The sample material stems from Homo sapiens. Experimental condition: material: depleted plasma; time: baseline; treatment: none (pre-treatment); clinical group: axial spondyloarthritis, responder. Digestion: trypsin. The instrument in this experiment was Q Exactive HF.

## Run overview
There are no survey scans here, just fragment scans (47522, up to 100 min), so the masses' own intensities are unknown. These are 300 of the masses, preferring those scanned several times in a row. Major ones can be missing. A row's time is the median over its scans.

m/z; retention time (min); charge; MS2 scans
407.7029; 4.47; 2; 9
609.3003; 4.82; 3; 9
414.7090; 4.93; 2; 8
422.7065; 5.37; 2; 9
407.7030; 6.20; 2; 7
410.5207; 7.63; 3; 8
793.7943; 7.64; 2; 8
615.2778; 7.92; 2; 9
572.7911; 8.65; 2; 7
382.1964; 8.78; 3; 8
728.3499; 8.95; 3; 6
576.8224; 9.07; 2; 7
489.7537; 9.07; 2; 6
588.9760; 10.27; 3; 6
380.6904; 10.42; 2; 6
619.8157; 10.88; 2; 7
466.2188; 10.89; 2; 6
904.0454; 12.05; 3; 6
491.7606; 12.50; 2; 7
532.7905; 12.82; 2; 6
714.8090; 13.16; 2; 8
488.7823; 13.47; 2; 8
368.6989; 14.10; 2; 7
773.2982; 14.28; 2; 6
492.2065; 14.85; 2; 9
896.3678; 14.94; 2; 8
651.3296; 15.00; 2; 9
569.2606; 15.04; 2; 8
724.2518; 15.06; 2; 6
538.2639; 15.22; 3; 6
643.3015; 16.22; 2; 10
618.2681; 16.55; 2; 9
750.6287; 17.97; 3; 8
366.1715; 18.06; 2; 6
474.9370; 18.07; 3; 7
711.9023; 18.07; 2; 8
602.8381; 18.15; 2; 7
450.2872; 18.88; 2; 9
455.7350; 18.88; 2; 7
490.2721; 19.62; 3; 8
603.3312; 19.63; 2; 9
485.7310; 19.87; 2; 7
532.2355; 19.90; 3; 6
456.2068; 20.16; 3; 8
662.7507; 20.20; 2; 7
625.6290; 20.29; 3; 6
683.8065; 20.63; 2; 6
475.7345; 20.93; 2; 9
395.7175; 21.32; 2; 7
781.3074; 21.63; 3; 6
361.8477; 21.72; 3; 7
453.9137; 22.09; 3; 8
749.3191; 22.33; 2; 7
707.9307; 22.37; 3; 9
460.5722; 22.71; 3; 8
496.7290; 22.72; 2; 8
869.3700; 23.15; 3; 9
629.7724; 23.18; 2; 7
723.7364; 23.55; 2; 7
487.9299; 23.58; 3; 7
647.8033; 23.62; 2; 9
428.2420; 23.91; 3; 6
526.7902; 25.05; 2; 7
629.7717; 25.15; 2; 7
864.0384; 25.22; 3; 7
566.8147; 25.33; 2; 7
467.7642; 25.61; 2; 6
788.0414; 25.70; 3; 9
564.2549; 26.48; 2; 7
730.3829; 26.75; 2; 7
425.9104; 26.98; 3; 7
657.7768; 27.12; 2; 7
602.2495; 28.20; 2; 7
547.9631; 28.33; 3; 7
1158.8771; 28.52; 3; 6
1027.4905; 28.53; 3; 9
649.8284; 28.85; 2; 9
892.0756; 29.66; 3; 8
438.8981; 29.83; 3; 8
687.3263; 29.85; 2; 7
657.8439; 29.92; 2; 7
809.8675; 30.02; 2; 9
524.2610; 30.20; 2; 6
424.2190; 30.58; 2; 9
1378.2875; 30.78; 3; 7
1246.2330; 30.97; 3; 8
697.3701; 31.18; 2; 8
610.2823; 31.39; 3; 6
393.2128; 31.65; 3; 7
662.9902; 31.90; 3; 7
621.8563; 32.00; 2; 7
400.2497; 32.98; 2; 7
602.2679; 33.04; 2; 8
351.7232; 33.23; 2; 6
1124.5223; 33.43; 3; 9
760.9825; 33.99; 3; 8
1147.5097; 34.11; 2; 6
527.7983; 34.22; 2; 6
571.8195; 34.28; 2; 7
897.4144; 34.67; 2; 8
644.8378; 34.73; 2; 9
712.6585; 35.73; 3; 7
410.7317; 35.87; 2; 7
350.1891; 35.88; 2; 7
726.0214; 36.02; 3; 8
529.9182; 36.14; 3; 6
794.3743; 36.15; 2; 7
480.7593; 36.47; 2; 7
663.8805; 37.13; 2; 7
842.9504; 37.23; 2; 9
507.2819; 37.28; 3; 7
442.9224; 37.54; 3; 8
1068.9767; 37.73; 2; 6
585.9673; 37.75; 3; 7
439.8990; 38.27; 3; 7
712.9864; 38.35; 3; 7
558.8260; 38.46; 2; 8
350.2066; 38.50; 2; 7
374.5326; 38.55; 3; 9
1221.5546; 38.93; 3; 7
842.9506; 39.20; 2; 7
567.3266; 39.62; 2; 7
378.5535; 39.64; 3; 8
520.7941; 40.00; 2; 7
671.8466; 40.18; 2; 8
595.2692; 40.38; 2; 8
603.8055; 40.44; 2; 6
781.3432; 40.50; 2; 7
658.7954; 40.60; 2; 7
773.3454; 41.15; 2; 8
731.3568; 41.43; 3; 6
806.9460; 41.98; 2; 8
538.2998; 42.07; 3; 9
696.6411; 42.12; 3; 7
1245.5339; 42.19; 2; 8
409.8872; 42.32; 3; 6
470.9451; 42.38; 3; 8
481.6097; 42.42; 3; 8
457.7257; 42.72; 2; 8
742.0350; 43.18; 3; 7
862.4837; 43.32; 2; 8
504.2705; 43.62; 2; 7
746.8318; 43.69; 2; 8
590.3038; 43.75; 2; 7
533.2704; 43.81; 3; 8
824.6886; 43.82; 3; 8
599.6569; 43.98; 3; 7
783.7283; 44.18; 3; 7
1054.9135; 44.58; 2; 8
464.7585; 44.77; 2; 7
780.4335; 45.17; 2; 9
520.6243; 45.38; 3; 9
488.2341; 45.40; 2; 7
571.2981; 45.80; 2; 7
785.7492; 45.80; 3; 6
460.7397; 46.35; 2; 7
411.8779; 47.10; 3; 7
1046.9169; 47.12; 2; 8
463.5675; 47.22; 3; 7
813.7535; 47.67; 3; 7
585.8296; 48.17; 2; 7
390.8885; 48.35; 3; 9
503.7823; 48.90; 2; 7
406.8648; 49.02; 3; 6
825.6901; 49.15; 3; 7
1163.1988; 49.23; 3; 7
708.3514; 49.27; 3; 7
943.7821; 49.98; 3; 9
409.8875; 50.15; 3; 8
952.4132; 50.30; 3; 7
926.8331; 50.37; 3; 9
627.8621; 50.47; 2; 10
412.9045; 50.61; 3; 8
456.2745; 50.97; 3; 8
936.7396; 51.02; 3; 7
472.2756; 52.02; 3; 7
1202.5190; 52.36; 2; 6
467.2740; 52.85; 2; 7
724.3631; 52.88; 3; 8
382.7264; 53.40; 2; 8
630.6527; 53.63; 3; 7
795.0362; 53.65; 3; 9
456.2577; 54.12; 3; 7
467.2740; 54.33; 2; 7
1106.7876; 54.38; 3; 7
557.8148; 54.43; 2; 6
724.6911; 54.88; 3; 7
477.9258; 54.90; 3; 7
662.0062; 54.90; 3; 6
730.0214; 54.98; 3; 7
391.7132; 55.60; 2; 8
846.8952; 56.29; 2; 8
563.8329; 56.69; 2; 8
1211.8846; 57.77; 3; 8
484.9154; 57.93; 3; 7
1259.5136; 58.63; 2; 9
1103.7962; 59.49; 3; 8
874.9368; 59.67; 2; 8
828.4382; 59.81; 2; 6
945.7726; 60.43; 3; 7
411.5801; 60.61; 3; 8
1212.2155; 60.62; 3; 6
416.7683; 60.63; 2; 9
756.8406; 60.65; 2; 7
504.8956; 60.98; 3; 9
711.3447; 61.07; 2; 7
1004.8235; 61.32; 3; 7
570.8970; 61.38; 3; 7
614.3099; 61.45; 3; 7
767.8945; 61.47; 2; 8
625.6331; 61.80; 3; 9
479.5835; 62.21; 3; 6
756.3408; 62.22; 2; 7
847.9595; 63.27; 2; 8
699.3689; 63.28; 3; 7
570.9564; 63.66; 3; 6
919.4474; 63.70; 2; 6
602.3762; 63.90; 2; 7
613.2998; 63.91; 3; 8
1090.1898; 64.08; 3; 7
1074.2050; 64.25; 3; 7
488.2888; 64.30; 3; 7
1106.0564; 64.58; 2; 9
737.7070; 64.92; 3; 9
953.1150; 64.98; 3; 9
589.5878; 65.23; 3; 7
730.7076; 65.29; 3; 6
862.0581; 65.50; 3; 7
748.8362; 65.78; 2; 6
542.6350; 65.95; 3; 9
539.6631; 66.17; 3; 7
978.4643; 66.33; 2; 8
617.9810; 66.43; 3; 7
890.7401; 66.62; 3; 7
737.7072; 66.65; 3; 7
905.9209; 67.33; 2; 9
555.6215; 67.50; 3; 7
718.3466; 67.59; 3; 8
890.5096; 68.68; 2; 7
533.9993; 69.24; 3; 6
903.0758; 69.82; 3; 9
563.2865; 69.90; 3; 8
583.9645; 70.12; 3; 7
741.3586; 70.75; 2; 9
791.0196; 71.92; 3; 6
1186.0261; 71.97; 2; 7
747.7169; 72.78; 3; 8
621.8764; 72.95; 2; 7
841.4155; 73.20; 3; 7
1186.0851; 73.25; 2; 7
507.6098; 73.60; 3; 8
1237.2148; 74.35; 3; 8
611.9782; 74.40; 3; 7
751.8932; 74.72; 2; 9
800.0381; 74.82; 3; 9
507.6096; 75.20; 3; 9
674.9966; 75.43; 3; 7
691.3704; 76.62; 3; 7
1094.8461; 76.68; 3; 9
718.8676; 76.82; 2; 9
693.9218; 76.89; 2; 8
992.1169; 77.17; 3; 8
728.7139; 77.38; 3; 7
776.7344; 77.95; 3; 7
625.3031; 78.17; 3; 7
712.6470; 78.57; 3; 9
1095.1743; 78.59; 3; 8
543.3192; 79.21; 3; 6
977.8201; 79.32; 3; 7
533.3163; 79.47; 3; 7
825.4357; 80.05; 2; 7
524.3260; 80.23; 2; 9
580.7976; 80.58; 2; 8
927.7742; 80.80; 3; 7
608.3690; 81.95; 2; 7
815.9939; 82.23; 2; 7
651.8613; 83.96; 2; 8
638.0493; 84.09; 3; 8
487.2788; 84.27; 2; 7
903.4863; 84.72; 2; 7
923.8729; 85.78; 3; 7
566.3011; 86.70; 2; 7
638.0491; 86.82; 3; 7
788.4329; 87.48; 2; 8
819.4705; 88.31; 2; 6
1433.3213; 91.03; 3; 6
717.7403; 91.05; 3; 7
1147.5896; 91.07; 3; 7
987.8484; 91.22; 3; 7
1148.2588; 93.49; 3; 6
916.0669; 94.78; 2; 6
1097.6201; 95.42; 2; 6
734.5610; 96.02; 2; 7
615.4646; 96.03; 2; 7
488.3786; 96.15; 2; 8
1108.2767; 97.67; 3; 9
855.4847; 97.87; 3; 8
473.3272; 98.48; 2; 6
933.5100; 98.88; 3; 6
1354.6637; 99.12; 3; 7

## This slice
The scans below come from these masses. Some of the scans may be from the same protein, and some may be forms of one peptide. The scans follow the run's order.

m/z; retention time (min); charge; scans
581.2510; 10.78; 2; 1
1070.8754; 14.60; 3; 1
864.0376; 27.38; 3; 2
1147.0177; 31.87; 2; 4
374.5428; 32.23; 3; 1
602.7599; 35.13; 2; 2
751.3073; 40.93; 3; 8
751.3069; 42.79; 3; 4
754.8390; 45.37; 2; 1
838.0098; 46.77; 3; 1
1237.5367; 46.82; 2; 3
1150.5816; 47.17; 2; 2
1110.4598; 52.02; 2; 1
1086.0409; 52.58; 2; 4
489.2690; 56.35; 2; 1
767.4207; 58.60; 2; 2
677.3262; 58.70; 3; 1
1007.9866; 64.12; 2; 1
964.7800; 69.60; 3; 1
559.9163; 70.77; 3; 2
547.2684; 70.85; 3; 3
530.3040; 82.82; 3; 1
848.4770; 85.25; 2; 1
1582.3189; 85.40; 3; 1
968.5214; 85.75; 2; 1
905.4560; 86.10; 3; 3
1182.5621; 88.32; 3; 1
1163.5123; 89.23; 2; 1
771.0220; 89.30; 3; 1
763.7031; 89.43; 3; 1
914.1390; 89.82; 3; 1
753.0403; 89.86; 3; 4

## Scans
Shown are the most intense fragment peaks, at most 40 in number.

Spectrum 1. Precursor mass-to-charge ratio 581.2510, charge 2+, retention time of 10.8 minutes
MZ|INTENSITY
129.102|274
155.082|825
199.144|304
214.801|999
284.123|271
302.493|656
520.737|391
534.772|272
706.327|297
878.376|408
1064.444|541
Plausible peptides:
#1 PGEGDGNC[Carbamidomethyl]VTR (90%)
Protein: Ceruloplasmin (CP, P00450)
Identified fragments:
y6+: 706.33
y8+: 878.38
y10+: 1064.44
b2+: 155.08
b3+: 284.12

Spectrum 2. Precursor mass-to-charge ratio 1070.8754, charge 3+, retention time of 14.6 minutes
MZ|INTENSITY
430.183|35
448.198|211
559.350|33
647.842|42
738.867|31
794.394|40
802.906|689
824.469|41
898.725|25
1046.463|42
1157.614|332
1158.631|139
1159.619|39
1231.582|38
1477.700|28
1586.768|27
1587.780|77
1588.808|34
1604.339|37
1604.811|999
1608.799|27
Plausible peptides: none found

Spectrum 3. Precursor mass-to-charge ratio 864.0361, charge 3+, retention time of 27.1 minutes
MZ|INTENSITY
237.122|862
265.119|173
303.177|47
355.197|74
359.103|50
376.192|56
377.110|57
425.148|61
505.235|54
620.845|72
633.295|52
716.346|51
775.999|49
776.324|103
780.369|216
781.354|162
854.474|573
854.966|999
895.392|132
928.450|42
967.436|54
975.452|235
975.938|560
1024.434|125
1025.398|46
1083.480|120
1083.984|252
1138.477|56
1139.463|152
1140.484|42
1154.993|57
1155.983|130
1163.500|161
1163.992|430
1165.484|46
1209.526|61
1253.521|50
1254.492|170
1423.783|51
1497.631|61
Plausible peptides:
#1 TYC[Carbamidomethyl]SEPEKVDKDNEDFQESNR (99%)
Protein: Ceruloplasmin (CP, P00450)
Identified fragments:
y3+: 376.19
y4+: 505.24
y5+: 633.30
y6+: 780.37
y7+: 895.39
y8+: 1024.43
y9+: 1138.48
y10+: 1253.52
y16++: 975.45
y18++: 1083.48
y19++: 1163.50
y19+++: 776.00
b2+: 265.12
b3+: 425.15
b10+: 1209.53
y19-NH3++: 1154.99
a2+: 237.12
internal PEK: 355.20
internal C[Carbamidomethyl]SE-H2O: 359.10
internal C[Carbamidomethyl]SE: 377.11
y18++ isotope: 1083.98
y19++ isotope: 1163.99

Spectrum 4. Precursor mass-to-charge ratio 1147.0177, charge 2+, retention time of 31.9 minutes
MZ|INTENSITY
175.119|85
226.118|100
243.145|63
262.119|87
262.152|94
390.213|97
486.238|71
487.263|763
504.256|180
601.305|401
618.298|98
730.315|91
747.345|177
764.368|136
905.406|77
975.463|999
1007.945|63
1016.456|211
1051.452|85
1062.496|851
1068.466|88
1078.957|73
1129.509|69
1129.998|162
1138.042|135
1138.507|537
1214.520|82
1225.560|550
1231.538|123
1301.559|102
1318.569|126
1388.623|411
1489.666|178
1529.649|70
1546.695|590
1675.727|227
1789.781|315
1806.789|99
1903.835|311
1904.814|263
Plausible peptides:
#1 FNKNNEGTYYSPNYNPQSR (99%)
Protein: Ceruloplasmin (CP, P00450)
Identified fragments:
y1+: 175.12
y2+: 262.15
y4+: 487.26
y5+: 601.31
y6+: 764.37
y8+: 975.46
y9+: 1062.50
y10+: 1225.56
y11+: 1388.62
y12+: 1489.67
y13+: 1546.70
y14+: 1675.73
y15+: 1789.78
b2+: 262.12
b3+: 390.21
b4+: 504.26
b5+: 618.30
b6+: 747.35
b8+: 905.41
b9+: 1068.47
b10+: 1231.54
b11+: 1318.57
b13+: 1529.65
b15+: 1806.79
b16+: 1903.84
b17++: 1016.46
b6-NH3+: 730.32
b9-NH3+: 1051.45
b10-NH3+: 1214.52
b11-NH3+: 1301.56
p-NH3++: 1138.51
internal PQ: 226.12
internal NK: 243.15

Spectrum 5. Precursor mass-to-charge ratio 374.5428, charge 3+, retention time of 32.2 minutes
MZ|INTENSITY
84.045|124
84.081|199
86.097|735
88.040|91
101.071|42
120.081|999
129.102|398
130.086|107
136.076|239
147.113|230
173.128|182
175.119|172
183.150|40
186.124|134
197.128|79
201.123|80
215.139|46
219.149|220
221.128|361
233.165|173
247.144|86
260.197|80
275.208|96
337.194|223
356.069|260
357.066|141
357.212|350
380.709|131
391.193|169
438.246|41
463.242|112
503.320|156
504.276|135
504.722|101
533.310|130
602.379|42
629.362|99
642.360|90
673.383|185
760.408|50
Plausible peptides:
#1 TFISPIKC[Carbamidomethyl]R (95%)
Protein: Complement C3 (C3, P01024)
Identified fragments:
y1+: 175.12
y3+: 463.24
y5+: 673.38
y5++: 337.19
y6+: 760.41
y6++: 380.71
a2+: 221.13
internal IS-CO: 173.13
internal IS: 201.12
imm(K-NH3): 84.08
imm(L/I): 86.10
imm(F): 120.08

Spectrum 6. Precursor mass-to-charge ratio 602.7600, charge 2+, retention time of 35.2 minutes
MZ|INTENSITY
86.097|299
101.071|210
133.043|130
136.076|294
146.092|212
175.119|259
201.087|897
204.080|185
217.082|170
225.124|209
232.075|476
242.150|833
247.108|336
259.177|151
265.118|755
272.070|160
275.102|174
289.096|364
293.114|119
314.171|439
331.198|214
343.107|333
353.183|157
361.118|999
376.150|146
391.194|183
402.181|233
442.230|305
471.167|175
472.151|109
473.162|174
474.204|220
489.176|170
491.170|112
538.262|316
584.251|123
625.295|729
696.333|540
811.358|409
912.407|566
Plausible peptides:
#1 EYTDASFTN[Deamidated]R (95%)
Protein: Ceruloplasmin (CP, P00450)
Identified fragments:
y1+: 175.12
y3+: 391.19
y4+: 538.26
y5+: 625.30
y6+: 696.33
y7+: 811.36
y8+: 912.41
b2+: 293.11
b2-H2O+: 275.10
b3-H2O+: 376.15
a2+: 265.12
imm(Y): 136.08

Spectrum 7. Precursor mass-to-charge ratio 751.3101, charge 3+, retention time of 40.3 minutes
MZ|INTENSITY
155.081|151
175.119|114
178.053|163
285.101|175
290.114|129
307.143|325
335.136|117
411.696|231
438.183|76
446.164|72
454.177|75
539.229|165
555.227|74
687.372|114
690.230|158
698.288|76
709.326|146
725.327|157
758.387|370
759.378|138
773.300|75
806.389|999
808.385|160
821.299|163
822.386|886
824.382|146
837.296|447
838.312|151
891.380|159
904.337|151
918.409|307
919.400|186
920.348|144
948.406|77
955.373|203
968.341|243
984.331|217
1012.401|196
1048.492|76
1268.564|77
Plausible peptides:
#1 M[Dioxidation]HSMNGFM[Oxidation]YGNQPGLTMC[Carbamidomethyl]K (40%)
#2 MHSM[Dioxidation]NGFM[Oxidation]YGNQPGLTMC[Carbamidomethyl]K (40%)
#3 anything else (20%)
The doubt is over which residue is modified.
Protein: Ceruloplasmin (CP, P00450), if the peptide is right
Identified fragments under the best match:
y2+: 307.14
y3+: 438.18
y4+: 539.23
y6+: 709.33
y7+: 806.39
y9+: 1048.49
y11+: 1268.56
b6+: 690.23
b7+: 837.30
b8+: 984.33
y2-NH3+: 290.11
internal YGN: 335.14

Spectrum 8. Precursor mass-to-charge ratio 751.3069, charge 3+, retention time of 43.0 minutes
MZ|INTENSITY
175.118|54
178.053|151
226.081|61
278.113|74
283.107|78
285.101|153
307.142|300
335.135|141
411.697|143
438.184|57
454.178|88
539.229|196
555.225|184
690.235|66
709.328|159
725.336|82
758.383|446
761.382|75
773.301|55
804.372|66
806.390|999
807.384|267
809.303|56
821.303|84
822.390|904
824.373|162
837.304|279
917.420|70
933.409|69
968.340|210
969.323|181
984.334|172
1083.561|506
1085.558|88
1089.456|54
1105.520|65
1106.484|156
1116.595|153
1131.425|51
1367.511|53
Plausible peptides:
#1 MHSM[Dioxidation]NGFMYGNQPGLTM[Oxidation]C[Carbamidomethyl]K (40%)
#2 M[Dioxidation]HSMNGFMYGNQPGLTM[Oxidation]C[Carbamidomethyl]K (30%)
#3 M[Dioxidation]HSMNGFMYGNQP[Oxidation]GLTMC[Carbamidomethyl]K (10%)
#4 anything else (20%)
The doubt is over which residue is modified.
Protein: Ceruloplasmin (CP, P00450)
Identified fragments under the best match:
y2+: 307.14
y3+: 454.18
y4+: 555.23
y4++: 278.11
y6+: 725.34
y7+: 822.39
y7++: 411.70
b6+: 690.24
b7+: 837.30
b8+: 968.34
b9+: 1131.43
y7-CH4SO+: 758.38
y7-H2O+: 804.37
y8-NH3+: 933.41
a7+: 809.30
internal YGN: 335.14

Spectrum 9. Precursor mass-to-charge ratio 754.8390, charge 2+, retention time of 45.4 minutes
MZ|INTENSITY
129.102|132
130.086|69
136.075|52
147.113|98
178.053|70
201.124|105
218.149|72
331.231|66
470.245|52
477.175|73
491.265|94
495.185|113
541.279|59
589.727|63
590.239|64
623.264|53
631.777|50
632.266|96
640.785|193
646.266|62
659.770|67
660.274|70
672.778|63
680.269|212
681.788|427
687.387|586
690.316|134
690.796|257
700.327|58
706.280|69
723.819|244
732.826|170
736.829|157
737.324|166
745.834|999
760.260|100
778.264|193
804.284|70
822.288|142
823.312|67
Plausible peptides: none found

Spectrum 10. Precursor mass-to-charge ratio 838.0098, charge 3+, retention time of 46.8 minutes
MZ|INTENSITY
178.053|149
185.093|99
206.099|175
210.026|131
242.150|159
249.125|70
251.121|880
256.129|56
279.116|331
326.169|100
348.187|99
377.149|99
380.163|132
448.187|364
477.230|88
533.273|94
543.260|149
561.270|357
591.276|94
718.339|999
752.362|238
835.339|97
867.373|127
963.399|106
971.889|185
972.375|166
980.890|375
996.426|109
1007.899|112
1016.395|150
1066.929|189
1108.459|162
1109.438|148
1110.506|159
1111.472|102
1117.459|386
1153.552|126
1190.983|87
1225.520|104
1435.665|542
Plausible peptides:
#1 MFTTAPDQVDKEDEDFQESNK and a calcium ion in place of two protons (+37.947 Da), position not fixed by the fragments (90%)
Protein: Ceruloplasmin (CP, P00450)
Identified fragments:
y3+: 348.19
y4+: 477.23
y6+: 752.36
y8+: 996.43
y16++: 980.89
y18++: 1066.93
y19++: 1117.46
y20++: 1190.98
b2+: 279.12
b3+: 380.16
y16-H2O++: 971.89
y16-NH3++: 972.38
y17-NH3++: 1007.90
y19-H2O++: 1108.46
a2+: 251.12
internal FT: 249.13

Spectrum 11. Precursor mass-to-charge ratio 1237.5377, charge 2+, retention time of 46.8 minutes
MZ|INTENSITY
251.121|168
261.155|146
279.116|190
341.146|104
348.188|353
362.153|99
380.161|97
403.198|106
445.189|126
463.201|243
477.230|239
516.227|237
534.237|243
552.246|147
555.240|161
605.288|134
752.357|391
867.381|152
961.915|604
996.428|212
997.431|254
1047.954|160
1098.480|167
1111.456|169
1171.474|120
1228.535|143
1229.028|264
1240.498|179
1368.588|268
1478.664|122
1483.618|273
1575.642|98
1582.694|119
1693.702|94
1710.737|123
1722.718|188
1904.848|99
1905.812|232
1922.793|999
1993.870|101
Compared with scan 10, this peptide measures about 37.95 Da lighter. Shared peaks include that scan's b2+, b3+, y3+, y4+, y6+ and y8+. Shifted by that mass, divided by the ion's charge: scan 10's y16++ to 961.92, y18++ to 1047.95, y19++ to 1098.48.
Plausible peptides:
#1 MFTTAPDQVDKEDEDFQESNK (99%)
Protein: Ceruloplasmin (CP, P00450)
Identified fragments:
y2+: 261.16
y3+: 348.19
y4+: 477.23
y5+: 605.29
y6+: 752.36
y7+: 867.38
y8+: 996.43
y9+: 1111.46
y10+: 1240.50
y11+: 1368.59
y12+: 1483.62
y13+: 1582.69
y14+: 1710.74
y16++: 961.92
y17+: 1993.87
y17++: 997.43
y18++: 1047.95
y19++: 1098.48
b2+: 279.12
b3+: 380.16
b5+: 552.25
b13+: 1478.66
b15+: 1722.72
y14-NH3+: 1693.70
y16-NH3+: 1905.81
b3-H2O+: 362.15
b4-H2O+: 463.20
b5-H2O+: 534.24
a2+: 251.12
p-H2O++: 1228.54
p-NH3++: 1229.03
internal PDQ: 341.15
internal PDQVD: 555.24

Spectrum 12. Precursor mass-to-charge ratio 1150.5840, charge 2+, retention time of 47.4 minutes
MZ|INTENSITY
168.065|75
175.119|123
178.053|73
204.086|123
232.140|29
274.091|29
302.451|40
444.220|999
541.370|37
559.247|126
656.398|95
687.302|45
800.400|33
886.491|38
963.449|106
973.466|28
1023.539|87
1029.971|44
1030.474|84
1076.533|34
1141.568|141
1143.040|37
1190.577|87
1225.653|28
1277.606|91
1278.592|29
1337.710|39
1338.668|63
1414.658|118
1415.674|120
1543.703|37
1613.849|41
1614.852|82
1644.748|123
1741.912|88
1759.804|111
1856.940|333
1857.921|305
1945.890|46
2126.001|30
Plausible peptides:
#1 KLISVDTEHSNIYLQN[Deamidated]GPDR (99%)
Protein: Ceruloplasmin (CP, P00450)
Identified fragments:
y1+: 175.12
y4+: 444.22
y5+: 559.25
y6+: 687.30
y7+: 800.40
y8+: 963.45
y9+: 1076.53
y10+: 1190.58
y11+: 1277.61
y12+: 1414.66
y13+: 1543.70
y14+: 1644.75
y15+: 1759.80
y17+: 1945.89
y17++: 973.47
y18++: 1029.97
b5+: 541.37
b6+: 656.40
b8+: 886.49
b9+: 1023.54
b12+: 1337.71
b14+: 1613.85
b15+: 1741.91
b16+: 1856.94
b19+: 2126.00
p-H2O++: 1141.57
y18++ isotope: 1030.47
y12+ isotope: 1415.67

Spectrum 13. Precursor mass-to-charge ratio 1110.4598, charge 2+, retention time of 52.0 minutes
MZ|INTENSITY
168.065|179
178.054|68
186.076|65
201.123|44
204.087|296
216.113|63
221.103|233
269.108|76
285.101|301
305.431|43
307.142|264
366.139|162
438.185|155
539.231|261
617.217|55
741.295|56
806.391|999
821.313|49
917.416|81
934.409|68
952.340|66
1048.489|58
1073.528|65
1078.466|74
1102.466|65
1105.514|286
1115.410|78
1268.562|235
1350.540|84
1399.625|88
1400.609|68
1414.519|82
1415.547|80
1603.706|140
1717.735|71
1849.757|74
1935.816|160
Plausible peptides:
#1 M[Oxidation]HSMNGFMYGNQPGLTMC[Carbamidomethyl]K (95%)
Protein: Ceruloplasmin (CP, P00450)
Identified fragments:
y2+: 307.14
y3+: 438.19
y4+: 539.23
y7+: 806.39
y9+: 1048.49
y10+: 1105.51
y11+: 1268.56
y12+: 1399.63
y14+: 1603.71
y15+: 1717.74
y17+: 1935.82
b2+: 285.10
b5+: 617.22
b7+: 821.31
b8+: 952.34
b9+: 1115.41
b12+: 1414.52
y8-NH3+: 917.42
b2-CH4SO+: 221.10
b12-CH4SO+: 1350.54
p-CH4SO++: 1078.47

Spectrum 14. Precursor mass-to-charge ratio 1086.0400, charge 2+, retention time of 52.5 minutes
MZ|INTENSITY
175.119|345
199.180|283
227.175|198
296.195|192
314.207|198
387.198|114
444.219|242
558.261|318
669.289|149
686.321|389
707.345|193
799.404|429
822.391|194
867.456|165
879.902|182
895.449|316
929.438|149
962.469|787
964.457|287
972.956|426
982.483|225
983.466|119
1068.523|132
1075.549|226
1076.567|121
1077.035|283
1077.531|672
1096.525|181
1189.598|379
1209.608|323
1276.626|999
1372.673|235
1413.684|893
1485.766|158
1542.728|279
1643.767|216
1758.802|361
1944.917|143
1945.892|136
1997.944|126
Plausible peptides:
#1 LISVDTEHSNIYLQNGPDR (99%)
Protein: Ceruloplasmin (CP, P00450)
Identified fragments:
y1+: 175.12
y3+: 387.20
y4+: 444.22
y5+: 558.26
y6+: 686.32
y7+: 799.40
y8+: 962.47
y9+: 1075.55
y10+: 1189.60
y11+: 1276.63
y12+: 1413.68
y12++: 707.35
y13+: 1542.73
y14+: 1643.77
y14++: 822.39
y15+: 1758.80
y15++: 879.90
y16++: 929.44
y17+: 1944.92
y17++: 972.96
b2+: 227.18
b3+: 314.21
b8+: 895.45
b9+: 982.48
b10+: 1096.53
b11+: 1209.61
b12+: 1372.67
b13+: 1485.77
y6-NH3+: 669.29
b3-H2O+: 296.20
a2+: 199.18
a8+: 867.46
a10+: 1068.52
p-H2O++: 1077.04
p-NH3++: 1077.53

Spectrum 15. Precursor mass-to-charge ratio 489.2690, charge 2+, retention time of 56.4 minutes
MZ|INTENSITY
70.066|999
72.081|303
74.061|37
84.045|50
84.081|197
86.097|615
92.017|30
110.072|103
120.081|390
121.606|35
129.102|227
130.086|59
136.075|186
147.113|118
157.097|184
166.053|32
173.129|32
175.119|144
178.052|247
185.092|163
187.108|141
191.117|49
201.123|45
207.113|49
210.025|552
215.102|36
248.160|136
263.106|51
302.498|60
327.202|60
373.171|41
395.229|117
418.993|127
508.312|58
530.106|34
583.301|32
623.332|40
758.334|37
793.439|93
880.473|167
Plausible peptides:
#1 PSGIDIFTK (99%)
Protein: Ceruloplasmin (CP, P00450)
Identified fragments:
y1+: 147.11
y2+: 248.16
y3+: 395.23
y4+: 508.31
y5+: 623.33
y7+: 793.44
y8+: 880.47
b2+: 185.09
b6+: 583.30
y1-H2O+: 129.10
y1-NH3+: 130.09
a2+: 157.10
internal SGID: 373.17
imm(P): 70.07
imm(T): 74.06
imm(K-NH3): 84.08
imm(L/I): 86.10
imm(F): 120.08

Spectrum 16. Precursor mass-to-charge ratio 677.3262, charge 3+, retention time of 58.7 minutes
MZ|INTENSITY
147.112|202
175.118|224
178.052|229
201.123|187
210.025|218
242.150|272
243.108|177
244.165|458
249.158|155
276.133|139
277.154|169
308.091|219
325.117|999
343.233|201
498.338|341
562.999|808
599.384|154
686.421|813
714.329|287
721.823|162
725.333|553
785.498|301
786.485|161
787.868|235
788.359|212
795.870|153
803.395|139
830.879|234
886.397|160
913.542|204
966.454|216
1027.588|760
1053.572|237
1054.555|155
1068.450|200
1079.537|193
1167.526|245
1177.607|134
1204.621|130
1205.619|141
Plausible peptides:
#1 AGLQAFFQVQ[Deamidated]EC[Carbamidomethyl]NKSSSK (55%)
#2 AGLQAFFQVQEC[Carbamidomethyl]N[Deamidated]KSSSK (25%)
#3 anything else (20%)
The doubt is over which residue is modified.
Protein: Ceruloplasmin (CP, P00450), if the peptide is right
Identified fragments under the best match:
y1+: 147.11
y9+: 1068.45
y10+: 1167.53
y12++: 721.82
y14++: 830.88
b3+: 242.15
y15-NH3++: 886.40

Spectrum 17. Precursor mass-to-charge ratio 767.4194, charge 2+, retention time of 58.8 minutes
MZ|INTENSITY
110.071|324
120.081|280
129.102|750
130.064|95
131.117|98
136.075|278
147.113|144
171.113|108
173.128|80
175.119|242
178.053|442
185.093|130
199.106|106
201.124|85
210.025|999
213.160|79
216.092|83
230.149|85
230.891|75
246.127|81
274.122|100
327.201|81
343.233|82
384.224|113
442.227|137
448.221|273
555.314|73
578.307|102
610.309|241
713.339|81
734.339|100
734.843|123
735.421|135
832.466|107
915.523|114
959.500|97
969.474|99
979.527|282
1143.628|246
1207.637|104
Plausible peptides:
#1 PTKDIFTGLIGPM[Oxidation]K (95%)
Protein: Ceruloplasmin (CP, P00450)
Identified fragments:
y1+: 147.11
y4+: 448.22
y8+: 832.47
y9+: 979.53
y11+: 1207.64
b2+: 199.11
b3+: 327.20
b4+: 442.23
b5+: 555.31
b11+: 1143.63
y1-H2O+: 129.10
y2-CH4SO+: 230.15
y4-CH4SO+: 384.22
y9-CH4SO+: 915.52
a2+: 171.11
p-CH4SO++: 735.42
imm(F): 120.08

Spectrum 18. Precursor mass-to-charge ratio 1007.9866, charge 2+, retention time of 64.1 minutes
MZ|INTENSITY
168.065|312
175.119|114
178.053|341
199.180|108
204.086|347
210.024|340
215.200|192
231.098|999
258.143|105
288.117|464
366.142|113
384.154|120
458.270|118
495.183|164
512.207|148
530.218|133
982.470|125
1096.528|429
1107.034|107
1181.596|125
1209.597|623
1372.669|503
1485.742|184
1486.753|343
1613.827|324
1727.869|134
Compared with scan 14, the neutral mass is about 156.11 Da lighter. The peaks in common include that scan's b9+, b10+, b11+, b12+ and b13+. Moved by the same mass: that scan's y3+ to 231.10 (y2+ here), y4+ to 288.12 (y3+ here), y6+ to 530.22 (y5+ here).
Plausible peptides:
#1 LISVDTEHSNIYLQNGPD (90%)
Protein: Ceruloplasmin (CP, P00450)
Identified fragments:
y2+: 231.10
y3+: 288.12
y5+: 530.22
b9+: 982.47
b10+: 1096.53
b11+: 1209.60
b12+: 1372.67
b13+: 1485.74
b14+: 1613.83
b15+: 1727.87
y4-H2O+: 384.15
y5-H2O+: 512.21
a2+: 199.18

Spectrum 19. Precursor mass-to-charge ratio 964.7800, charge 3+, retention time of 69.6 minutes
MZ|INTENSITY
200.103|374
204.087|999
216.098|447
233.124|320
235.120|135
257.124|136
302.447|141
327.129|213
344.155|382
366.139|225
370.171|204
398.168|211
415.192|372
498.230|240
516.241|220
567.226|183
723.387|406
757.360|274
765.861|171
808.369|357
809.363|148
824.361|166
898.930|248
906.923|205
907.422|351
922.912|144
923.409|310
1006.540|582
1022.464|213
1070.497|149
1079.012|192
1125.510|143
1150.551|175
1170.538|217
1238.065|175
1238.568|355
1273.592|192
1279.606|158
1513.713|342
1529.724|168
Plausible peptides:
#1 AVPPPQPQM[Oxidation]FGEELPDAQDGEQPGPSR picked at isotope +2 (15%)
#2 M[Oxidation]SRPSSVSPRQPAPGGGGGGGPSPC[Carbamidomethyl]GPGGGGR picked at isotope +1 (10%)
#3 AVPPPQPQ[Deamidated]M[Oxidation]FGEELPDAQDGEQPGPSR picked at isotope +1 (5%)
#4 anything else (70%)
Protein: RNA polymerase II subunit A C-terminal domain phosphatase (CTDP1, Q9Y5B0), if the peptide is right
Identified fragments under the best match:
y10+: 1070.50
y4-NH3++: 200.10

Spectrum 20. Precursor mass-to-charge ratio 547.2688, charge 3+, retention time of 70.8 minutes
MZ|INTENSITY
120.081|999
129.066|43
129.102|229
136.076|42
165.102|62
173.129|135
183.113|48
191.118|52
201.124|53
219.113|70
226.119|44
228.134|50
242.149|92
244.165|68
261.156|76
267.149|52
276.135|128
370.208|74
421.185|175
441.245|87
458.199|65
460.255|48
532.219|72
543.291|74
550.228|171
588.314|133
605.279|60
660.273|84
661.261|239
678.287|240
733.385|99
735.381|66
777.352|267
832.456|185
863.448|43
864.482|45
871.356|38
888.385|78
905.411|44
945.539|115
Plausible peptides:
#1 AGLQAFFQVQEC[Carbamidomethyl]NK (99%)
Protein: Ceruloplasmin (CP, P00450)
Identified fragments:
y2+: 261.16
y3+: 421.19
y4+: 550.23
y5+: 678.29
y6+: 777.35
y7+: 905.41
b2+: 129.07
b3+: 242.15
b4+: 370.21
b5+: 441.25
b6+: 588.31
b7+: 735.38
b8+: 863.45
y1-H2O+: 129.10
y4-H2O+: 532.22
y5-H2O+: 660.27
y5-NH3+: 661.26
y7-NH3+: 888.39
internal AF-CO: 191.12
internal AF: 219.11
internal QV: 228.13
internal FQ: 276.14
internal LQAF: 460.26
imm(F): 120.08

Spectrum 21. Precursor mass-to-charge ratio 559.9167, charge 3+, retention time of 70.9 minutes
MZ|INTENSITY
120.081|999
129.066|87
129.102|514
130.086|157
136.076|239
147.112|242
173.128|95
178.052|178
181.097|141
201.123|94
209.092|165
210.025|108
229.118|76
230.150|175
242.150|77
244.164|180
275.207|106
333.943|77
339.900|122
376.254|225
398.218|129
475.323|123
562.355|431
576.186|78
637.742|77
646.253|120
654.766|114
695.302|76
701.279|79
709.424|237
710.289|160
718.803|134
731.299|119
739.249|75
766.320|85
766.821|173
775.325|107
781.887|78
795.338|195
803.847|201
Plausible peptides:
#1 AGLQAFFQVQEC[Carbamidomethyl]NK + a calcium ion in place of two protons (+37.947 Da) (site open) (40%)
#2 anything else (60%)
Protein: Ceruloplasmin (CP, P00450), if the peptide is right
Identified fragments:
y1+: 147.11
y10++: 654.77
y11++: 718.80
y13++: 803.85
b2+: 129.07
b3+: 242.15
y1-H2O+: 129.10
y1-NH3+: 130.09
y10-NH3++: 646.25
y11-NH3++: 710.29
y12-NH3++: 766.82
y13-NH3++: 795.34
imm(F): 120.08

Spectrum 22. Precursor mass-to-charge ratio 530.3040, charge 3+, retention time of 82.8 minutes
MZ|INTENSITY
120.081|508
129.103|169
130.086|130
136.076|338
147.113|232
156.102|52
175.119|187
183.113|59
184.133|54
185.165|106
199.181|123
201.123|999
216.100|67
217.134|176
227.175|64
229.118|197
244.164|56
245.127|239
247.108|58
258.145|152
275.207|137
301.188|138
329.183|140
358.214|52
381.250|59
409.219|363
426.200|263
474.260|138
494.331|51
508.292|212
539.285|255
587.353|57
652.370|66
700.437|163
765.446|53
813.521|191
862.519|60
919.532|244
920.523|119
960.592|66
Plausible peptides:
#1 DIASGLIGPLIIC[Trioxidation]KK (90%)
Protein: Ceruloplasmin (CP, P00450)
Identified fragments:
y1+: 147.11
y2+: 275.21
y3+: 426.20
y4+: 539.29
y5+: 652.37
y6+: 765.45
y8+: 919.53
b2+: 229.12
y1-H2O+: 129.10
y1-NH3+: 130.09
y9-NH3++: 508.29
a2+: 201.12
internal LI-CO: 199.18
internal LI: 227.18
internal SGL: 258.15
internal IASG: 329.18
internal LIGP: 381.25

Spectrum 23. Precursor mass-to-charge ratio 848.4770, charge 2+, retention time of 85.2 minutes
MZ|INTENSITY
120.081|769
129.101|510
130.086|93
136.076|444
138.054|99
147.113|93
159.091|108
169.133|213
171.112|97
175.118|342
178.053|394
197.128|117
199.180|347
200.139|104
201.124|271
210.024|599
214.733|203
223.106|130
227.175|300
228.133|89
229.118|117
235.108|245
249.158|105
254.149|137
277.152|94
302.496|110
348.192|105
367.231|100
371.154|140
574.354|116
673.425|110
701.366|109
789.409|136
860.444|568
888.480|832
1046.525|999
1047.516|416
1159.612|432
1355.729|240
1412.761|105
Plausible peptides:
#1 GILGPVIWAEVGDTIR (99%)
Protein: Ceruloplasmin (CP, P00450)
Identified fragments:
y1+: 175.12
y7+: 789.41
y8+: 860.44
y9+: 1046.53
y10+: 1159.61
y12+: 1355.73
y13+: 1412.76
b2+: 171.11
internal GPV: 254.15
internal LGPV: 367.23
imm(W): 159.09

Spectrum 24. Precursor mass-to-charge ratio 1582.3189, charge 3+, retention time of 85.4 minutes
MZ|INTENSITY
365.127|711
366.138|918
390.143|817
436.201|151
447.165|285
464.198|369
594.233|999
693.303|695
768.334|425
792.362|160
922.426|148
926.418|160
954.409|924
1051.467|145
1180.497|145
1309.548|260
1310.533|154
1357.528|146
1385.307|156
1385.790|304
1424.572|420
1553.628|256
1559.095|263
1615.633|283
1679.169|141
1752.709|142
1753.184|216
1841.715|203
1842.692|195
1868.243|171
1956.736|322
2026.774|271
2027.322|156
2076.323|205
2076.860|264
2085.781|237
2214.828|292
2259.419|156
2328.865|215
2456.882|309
Plausible peptides:
#1 DTWVEHWPEEDEC[Carbamidomethyl]QDEENQKQ[Deamidated]C[Carbamidomethyl]QDLGAFTESMVVFGC[Carbamidomethyl]PN (35%)
#2 DTWVEHWPEEDEC[Carbamidomethyl]QDEENQ[Deamidated]KQC[Carbamidomethyl]QDLGAFTESMVVFGC[Carbamidomethyl]PN (25%)
#3 DTWVEHWPEEDEC[Carbamidomethyl]QDEENQKQC[Carbamidomethyl]Q[Deamidated]DLGAFTESMVVFGC[Carbamidomethyl]PN (15%)
#4 DTWVEHWPEEDEC[Carbamidomethyl]QDEEN[Deamidated]QKQC[Carbamidomethyl]QDLGAFTESMVVFGC[Carbamidomethyl]PN (10%)
#5 anything else (15%)
The doubt is over which residue is modified.
Protein: Complement C3 (C3, P01024)
Identified fragments under the best match:
y3+: 390.14
y4+: 447.17
y5+: 594.23
y6+: 693.30
y7+: 792.36
b6+: 768.33
b7+: 954.41
b8+: 1051.47
b9+: 1180.50
b10+: 1309.55
b11+: 1424.57
b12+: 1553.63
b14+: 1841.72
b15+: 1956.74
b16+: 2085.78
b17+: 2214.83
b18+: 2328.87
b19+: 2456.88
b21++: 1357.53
b24++: 1559.10
b25++: 1615.63
b28++: 1753.18
b30++: 1868.24
b33++: 2026.77
b34++: 2076.32
a7+: 926.42
internal FGC[Carbamidomethyl]: 365.13
internal VFGC[Carbamidomethyl]: 464.20

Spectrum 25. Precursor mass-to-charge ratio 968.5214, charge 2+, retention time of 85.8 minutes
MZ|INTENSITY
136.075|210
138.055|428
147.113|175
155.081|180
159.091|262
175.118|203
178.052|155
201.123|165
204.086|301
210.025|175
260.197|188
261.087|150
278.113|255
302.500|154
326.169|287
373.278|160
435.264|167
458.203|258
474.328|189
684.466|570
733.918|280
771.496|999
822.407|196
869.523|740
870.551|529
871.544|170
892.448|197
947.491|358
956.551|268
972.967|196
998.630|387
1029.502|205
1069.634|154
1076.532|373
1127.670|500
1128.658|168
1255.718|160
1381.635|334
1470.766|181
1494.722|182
Plausible peptides:
#1 [Gln->pyro-Glu]-QLTSGPNQEQVSPLTLLK (99%)
Protein: Alpha-2-antiplasmin (SERPINF2, P08697)
Identified fragments:
y1+: 147.11
y2+: 260.20
y3+: 373.28
y4+: 474.33
y6+: 684.47
y7+: 771.50
y8+: 870.55
y9+: 998.63
y10+: 1127.67
y11+: 1255.72
y13++: 733.92
b3+: 326.17

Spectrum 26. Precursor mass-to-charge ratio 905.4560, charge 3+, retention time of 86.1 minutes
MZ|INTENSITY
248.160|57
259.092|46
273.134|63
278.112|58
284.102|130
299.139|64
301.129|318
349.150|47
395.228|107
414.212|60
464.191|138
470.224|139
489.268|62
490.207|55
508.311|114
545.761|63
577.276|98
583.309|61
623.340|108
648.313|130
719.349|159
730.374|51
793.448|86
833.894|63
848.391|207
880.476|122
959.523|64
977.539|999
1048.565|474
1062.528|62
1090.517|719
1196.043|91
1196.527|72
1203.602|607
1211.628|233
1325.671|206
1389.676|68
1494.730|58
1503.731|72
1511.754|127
Relative to scan 15, the neutral mass is about 1736.82 Da heavier. Shared peaks include that scan's y2+, y3+, y4+, y5+, y7+ and y8+.
Plausible peptides:
#1 HYYIAAEEIIWNYAPSGIDIFTK (99%)
Protein: Ceruloplasmin (CP, P00450)
Identified fragments:
y2+: 248.16
y3+: 395.23
y4+: 508.31
y5+: 623.34
y7+: 793.45
y8+: 880.48
y9++: 489.27
y10+: 1048.57
y11+: 1211.63
y12+: 1325.67
y13+: 1511.75
b2+: 301.13
b3+: 464.19
b4+: 577.28
b5+: 648.31
b6+: 719.35
b7+: 848.39
b9+: 1090.52
b9++: 545.76
b10+: 1203.60
b11+: 1389.68
b12+: 1503.73
b13++: 833.89
y9-H2O+: 959.52
y13-NH3+: 1494.73
a2+: 273.13
a9+: 1062.53
internal EE: 259.09
internal NY: 278.11
internal NYA: 349.15
internal IWN: 414.21
internal PSGID: 470.22
internal PSGIDI: 583.31

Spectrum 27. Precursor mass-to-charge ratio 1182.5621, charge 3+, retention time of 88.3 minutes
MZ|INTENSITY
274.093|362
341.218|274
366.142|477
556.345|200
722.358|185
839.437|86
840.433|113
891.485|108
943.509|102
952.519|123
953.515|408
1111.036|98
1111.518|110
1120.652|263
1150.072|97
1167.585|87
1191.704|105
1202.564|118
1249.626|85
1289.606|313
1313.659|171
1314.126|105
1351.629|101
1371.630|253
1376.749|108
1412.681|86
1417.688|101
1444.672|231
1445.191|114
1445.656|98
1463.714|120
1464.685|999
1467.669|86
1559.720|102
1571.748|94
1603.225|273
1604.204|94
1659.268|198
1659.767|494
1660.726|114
Plausible peptides:
#1 VQLSN[Deamidated]DFDEYIM[Oxidation]AIEQ[Deamidated]TIKSGSDEVQVGQQR (30%)
#2 anything else (70%)
Protein: Complement C3 (C3, P01024), if the peptide is right
Identified fragments:
y8+: 943.51
y11+: 1202.56
y12+: 1289.61
y13+: 1417.69
y20++: 1111.04
y21++: 1167.59
y23++: 1313.66
y25++: 1444.67
y27++: 1559.72
y28++: 1603.23
y29++: 1659.77
b3+: 341.22
y25-CH4SO++: 1412.68

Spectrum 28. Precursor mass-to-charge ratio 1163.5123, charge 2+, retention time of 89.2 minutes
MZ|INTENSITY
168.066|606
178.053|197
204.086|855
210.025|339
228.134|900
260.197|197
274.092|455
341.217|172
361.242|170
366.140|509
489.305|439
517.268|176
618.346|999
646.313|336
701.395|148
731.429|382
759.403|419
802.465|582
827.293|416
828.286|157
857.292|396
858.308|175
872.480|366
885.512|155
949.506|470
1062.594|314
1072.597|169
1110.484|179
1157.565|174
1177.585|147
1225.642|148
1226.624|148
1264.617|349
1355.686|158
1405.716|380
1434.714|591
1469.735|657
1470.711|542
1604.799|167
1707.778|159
Plausible peptides:
#1 VQLSNDFDEYIM[Oxidation]AIEQTIK with an iron(III) ion in place of three protons (+52.911 Da); the site is not settled (90%)
Protein: Complement C3 (C3, P01024)
Identified fragments:
y2+: 260.20
y3+: 361.24
y4+: 489.31
y5+: 618.35
y6+: 731.43
y7+: 802.47
y8+: 949.51
y9+: 1062.59
y10+: 1225.64
y12+: 1469.74
b2+: 228.13
b3+: 341.22
b7+: 857.29
y12-CH4SO+: 1405.72

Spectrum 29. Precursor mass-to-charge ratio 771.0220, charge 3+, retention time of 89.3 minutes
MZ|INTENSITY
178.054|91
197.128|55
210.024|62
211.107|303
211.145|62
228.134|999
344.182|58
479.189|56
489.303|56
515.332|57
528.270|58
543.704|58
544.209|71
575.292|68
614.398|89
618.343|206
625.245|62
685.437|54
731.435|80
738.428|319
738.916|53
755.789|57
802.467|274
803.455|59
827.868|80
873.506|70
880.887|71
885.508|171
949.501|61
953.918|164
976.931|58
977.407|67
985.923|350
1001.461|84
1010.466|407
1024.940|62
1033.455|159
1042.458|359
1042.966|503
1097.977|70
Plausible peptides:
#1 VQLSNDFDEYIM[Oxidation]AIEQTIK with a calcium ion in place of two protons (+37.947 Da) (unlocalised) (40%)
#2 anything else (60%)
Protein: Complement C3 (C3, P01024), if the peptide is right
Identified fragments:
y4+: 489.30
y5+: 618.34
y6+: 731.44
y7+: 802.47
y8+: 949.50
y13++: 827.87
y16++: 985.92
y17++: 1042.46
b2+: 228.13
y8-CH4SO+: 885.51
y16-CH4SO++: 953.92
y16-NH3++: 977.41
y17-CH4SO++: 1010.47
y17-H2O++: 1033.46
y18-NH3++: 1097.98
b2-NH3+: 211.11
y17++ isotope: 1042.97

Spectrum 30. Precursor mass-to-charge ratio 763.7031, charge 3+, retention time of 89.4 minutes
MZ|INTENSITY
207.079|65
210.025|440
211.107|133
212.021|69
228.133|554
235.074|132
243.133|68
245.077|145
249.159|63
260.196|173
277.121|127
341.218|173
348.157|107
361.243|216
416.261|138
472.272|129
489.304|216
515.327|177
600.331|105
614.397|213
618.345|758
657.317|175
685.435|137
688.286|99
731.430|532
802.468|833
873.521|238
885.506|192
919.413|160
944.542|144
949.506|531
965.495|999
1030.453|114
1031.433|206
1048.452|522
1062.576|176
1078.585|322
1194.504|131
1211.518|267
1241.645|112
Compared with scan 28, this peptide measures about 36.92 Da lighter. The peaks in common include scan 28's b2+, b3+, y2+, y3+, y4+, y5+, y6+ and y7+.
Plausible peptides:
#1 VQLSNDFDEYIM[Dioxidation]AIEQTIK (90%)
Protein: Complement C3 (C3, P01024)
Identified fragments:
y2+: 260.20
y3+: 361.24
y4+: 489.30
y5+: 618.35
y6+: 731.43
y7+: 802.47
y8+: 965.50
y9+: 1078.59
y10+: 1241.65
b2+: 228.13
b3+: 341.22
b6+: 657.32
b8+: 919.41
b9+: 1048.45
b10+: 1211.52
y4-NH3+: 472.27
y5-H2O+: 600.33
b2-NH3+: 211.11
b9-H2O+: 1030.45
b9-NH3+: 1031.43
b10-NH3+: 1194.50
internal M[Dioxidation]A-CO: 207.08
internal M[Dioxidation]A: 235.07
internal IE: 243.13
internal DE: 245.08
internal IM[Dioxidation]: 277.12
internal IM[Dioxidation]A: 348.16

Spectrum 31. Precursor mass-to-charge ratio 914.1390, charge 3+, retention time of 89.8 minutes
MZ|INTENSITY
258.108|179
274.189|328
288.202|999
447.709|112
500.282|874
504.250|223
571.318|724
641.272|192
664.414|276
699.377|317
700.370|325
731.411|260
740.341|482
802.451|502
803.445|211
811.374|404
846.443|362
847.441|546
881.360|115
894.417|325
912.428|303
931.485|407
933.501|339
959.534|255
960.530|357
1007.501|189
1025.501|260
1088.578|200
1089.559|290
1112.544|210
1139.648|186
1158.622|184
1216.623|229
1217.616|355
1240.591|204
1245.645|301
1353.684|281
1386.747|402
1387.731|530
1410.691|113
Plausible peptides:
#1 HQM[Oxidation]DLVATLSQLGLQ[Deamidated]ELFQAPDLR (80%)
#2 HQM[Oxidation]DLVATLSQLGLQELFQAPDLR picked at isotope +1 (10%)
#3 HQM[Oxidation]DLVATLSQLGLQELFQ[Deamidated]APDLR (5%)
Protein: Alpha-2-antiplasmin (SERPINF2, P08697)
Identified fragments under the best match:
y2+: 288.20
y4+: 500.28
y5+: 571.32
y6+: 699.38
y7+: 846.44
y8+: 959.53
y9+: 1088.58
y10+: 1217.62
y12+: 1387.73
b5+: 641.27
b6+: 740.34
b7+: 811.37
b8+: 912.43
b9+: 1025.50
b10+: 1112.54
b11+: 1240.59
b12+: 1353.68
b13+: 1410.69
b8-H2O+: 894.42
b8-H2O++: 447.71
b9-H2O+: 1007.50
b9-H2O++: 504.25

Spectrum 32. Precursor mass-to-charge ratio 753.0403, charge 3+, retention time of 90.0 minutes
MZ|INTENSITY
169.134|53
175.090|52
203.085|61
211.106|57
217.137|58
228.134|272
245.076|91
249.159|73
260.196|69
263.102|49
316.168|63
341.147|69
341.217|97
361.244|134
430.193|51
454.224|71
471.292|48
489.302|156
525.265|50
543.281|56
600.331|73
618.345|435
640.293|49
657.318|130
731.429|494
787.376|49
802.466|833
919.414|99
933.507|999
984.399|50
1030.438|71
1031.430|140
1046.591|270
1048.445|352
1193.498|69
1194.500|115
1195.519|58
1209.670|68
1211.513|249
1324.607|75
Compared with scan 30, this peptide measures about 31.99 Da lighter. Shared peaks include that scan's b8+, b10+, y2+, y3+, y4+, y5+, y6+ and y7+. Shifted by that mass: that scan's y8+ to 933.51, y9+ to 1046.59.
Plausible peptides:
#1 VQLSNDFDEYIMAIEQTIK (99%)
Protein: Complement C3 (C3, P01024)
Identified fragments:
y2+: 260.20
y3+: 361.24
y4+: 489.30
y5+: 618.35
y6+: 731.43
y7+: 802.47
y8+: 933.51
y9+: 1046.59
b2+: 228.13
b3+: 341.22
b6+: 657.32
b8+: 919.41
b10+: 1211.51
b11+: 1324.61
y4-H2O+: 471.29
y5-H2O+: 600.33
b2-NH3+: 211.11
b5-NH3+: 525.27
b6-NH3+: 640.29
b9-H2O+: 1030.44
b9-NH3+: 1031.43
b10-NH3+: 1194.50
internal MA-CO: 175.09
internal MA: 203.09
internal DE: 245.08
internal DF: 263.10
internal IMA: 316.17
internal LSND: 430.19

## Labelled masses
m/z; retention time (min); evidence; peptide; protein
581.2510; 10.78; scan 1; PGEGDGNC[Carbamidomethyl]VTR; CP
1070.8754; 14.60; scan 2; unassigned; -
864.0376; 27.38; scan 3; TYC[Carbamidomethyl]SEPEKVDKDNEDFQESNR; CP
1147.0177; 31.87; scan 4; FNKNNEGTYYSPNYNPQSR; CP
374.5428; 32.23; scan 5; TFISPIKC[Carbamidomethyl]R; C3
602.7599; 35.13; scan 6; EYTDASFTN[Deamidated]R; CP
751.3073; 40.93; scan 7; M[Dioxidation]HSMNGFM[Oxidation]YGNQPGLTMC[Carbamidomethyl]K (only a guess); CP, if the peptide is right
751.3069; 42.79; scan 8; MHSM[Dioxidation]NGFMYGNQPGLTM[Oxidation]C[Carbamidomethyl]K (site uncertain); CP
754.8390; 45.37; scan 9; unassigned; -
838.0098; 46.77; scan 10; MFTTAPDQVDKEDEDFQESNK plus a calcium ion in place of two protons (+37.947 Da), site not determined; CP
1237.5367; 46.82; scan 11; MFTTAPDQVDKEDEDFQESNK; CP
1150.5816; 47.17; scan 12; KLISVDTEHSNIYLQN[Deamidated]GPDR; CP
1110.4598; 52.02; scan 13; M[Oxidation]HSMNGFMYGNQPGLTMC[Carbamidomethyl]K; CP
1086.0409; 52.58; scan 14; LISVDTEHSNIYLQNGPDR; CP
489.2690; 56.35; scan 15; PSGIDIFTK; CP
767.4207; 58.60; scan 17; PTKDIFTGLIGPM[Oxidation]K; CP
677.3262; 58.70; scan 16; AGLQAFFQVQ[Deamidated]EC[Carbamidomethyl]NKSSSK (uncertain); CP, if the peptide is right
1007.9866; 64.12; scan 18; LISVDTEHSNIYLQNGPD; CP
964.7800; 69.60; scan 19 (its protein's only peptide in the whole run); AVPPPQPQM[Oxidation]FGEELPDAQDGEQPGPSR picked at isotope +2 (only a guess); CTDP1, if the peptide is right (rests on one peptide)
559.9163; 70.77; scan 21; AGLQAFFQVQEC[Carbamidomethyl]NK + a calcium ion in place of two protons (+37.947 Da) (site open) (only a guess); CP, if the peptide is right
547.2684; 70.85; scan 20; AGLQAFFQVQEC[Carbamidomethyl]NK; CP
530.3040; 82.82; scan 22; DIASGLIGPLIIC[Trioxidation]KK; CP
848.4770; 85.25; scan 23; GILGPVIWAEVGDTIR; CP
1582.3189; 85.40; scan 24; DTWVEHWPEEDEC[Carbamidomethyl]QDEENQKQ[Deamidated]C[Carbamidomethyl]QDLGAFTESMVVFGC[Carbamidomethyl]PN (site uncertain); C3
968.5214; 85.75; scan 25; [Gln->pyro-Glu]-QLTSGPNQEQVSPLTLLK; SERPINF2
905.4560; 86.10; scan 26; HYYIAAEEIIWNYAPSGIDIFTK; CP
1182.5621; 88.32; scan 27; VQLSN[Deamidated]DFDEYIM[Oxidation]AIEQ[Deamidated]TIKSGSDEVQVGQQR (only a guess); C3, if the peptide is right
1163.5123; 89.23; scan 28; VQLSNDFDEYIM[Oxidation]AIEQTIK with an iron(III) ion in place of three protons (+52.911 Da) (unlocalised); C3
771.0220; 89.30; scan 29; VQLSNDFDEYIM[Oxidation]AIEQTIK + a calcium ion in place of two protons (+37.947 Da) (site open) (only a guess); C3, if the peptide is right
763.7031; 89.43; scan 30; VQLSNDFDEYIM[Dioxidation]AIEQTIK; C3
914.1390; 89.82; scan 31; HQM[Oxidation]DLVATLSQLGLQ[Deamidated]ELFQAPDLR (modification uncertain); SERPINF2
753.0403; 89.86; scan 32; VQLSNDFDEYIMAIEQTIK; C3

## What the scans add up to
- Scans 1, 3, 4, 6, 8, 10, 11, 12, 13, 14, 15, 17, 18, 20, 22, 23 and 26: 15 peptides of Ceruloplasmin (CP, P00450). These scans cover residues 43-62, 167-177, 188-202, 238-258, 346-359, 373-395, 427-436, 447-462, 482-500, 545-558 and 599-638 of its 1065 residues. Scans 7, 16 and 21 may belong here too.
- Scans 5, 24, 28, 30 and 32: 3 peptides of Complement C3 (C3, P01024). These scans cover residues 1552-1570, 1583-1591 and 1625-1663 of its 1663 residues. Scans 27 and 29 may belong here too.
- Scans 25 and 31: 2 peptides of Alpha-2-antiplasmin (SERPINF2, P08697). These scans cover residues 34-51 and 343-366 of its 491 residues.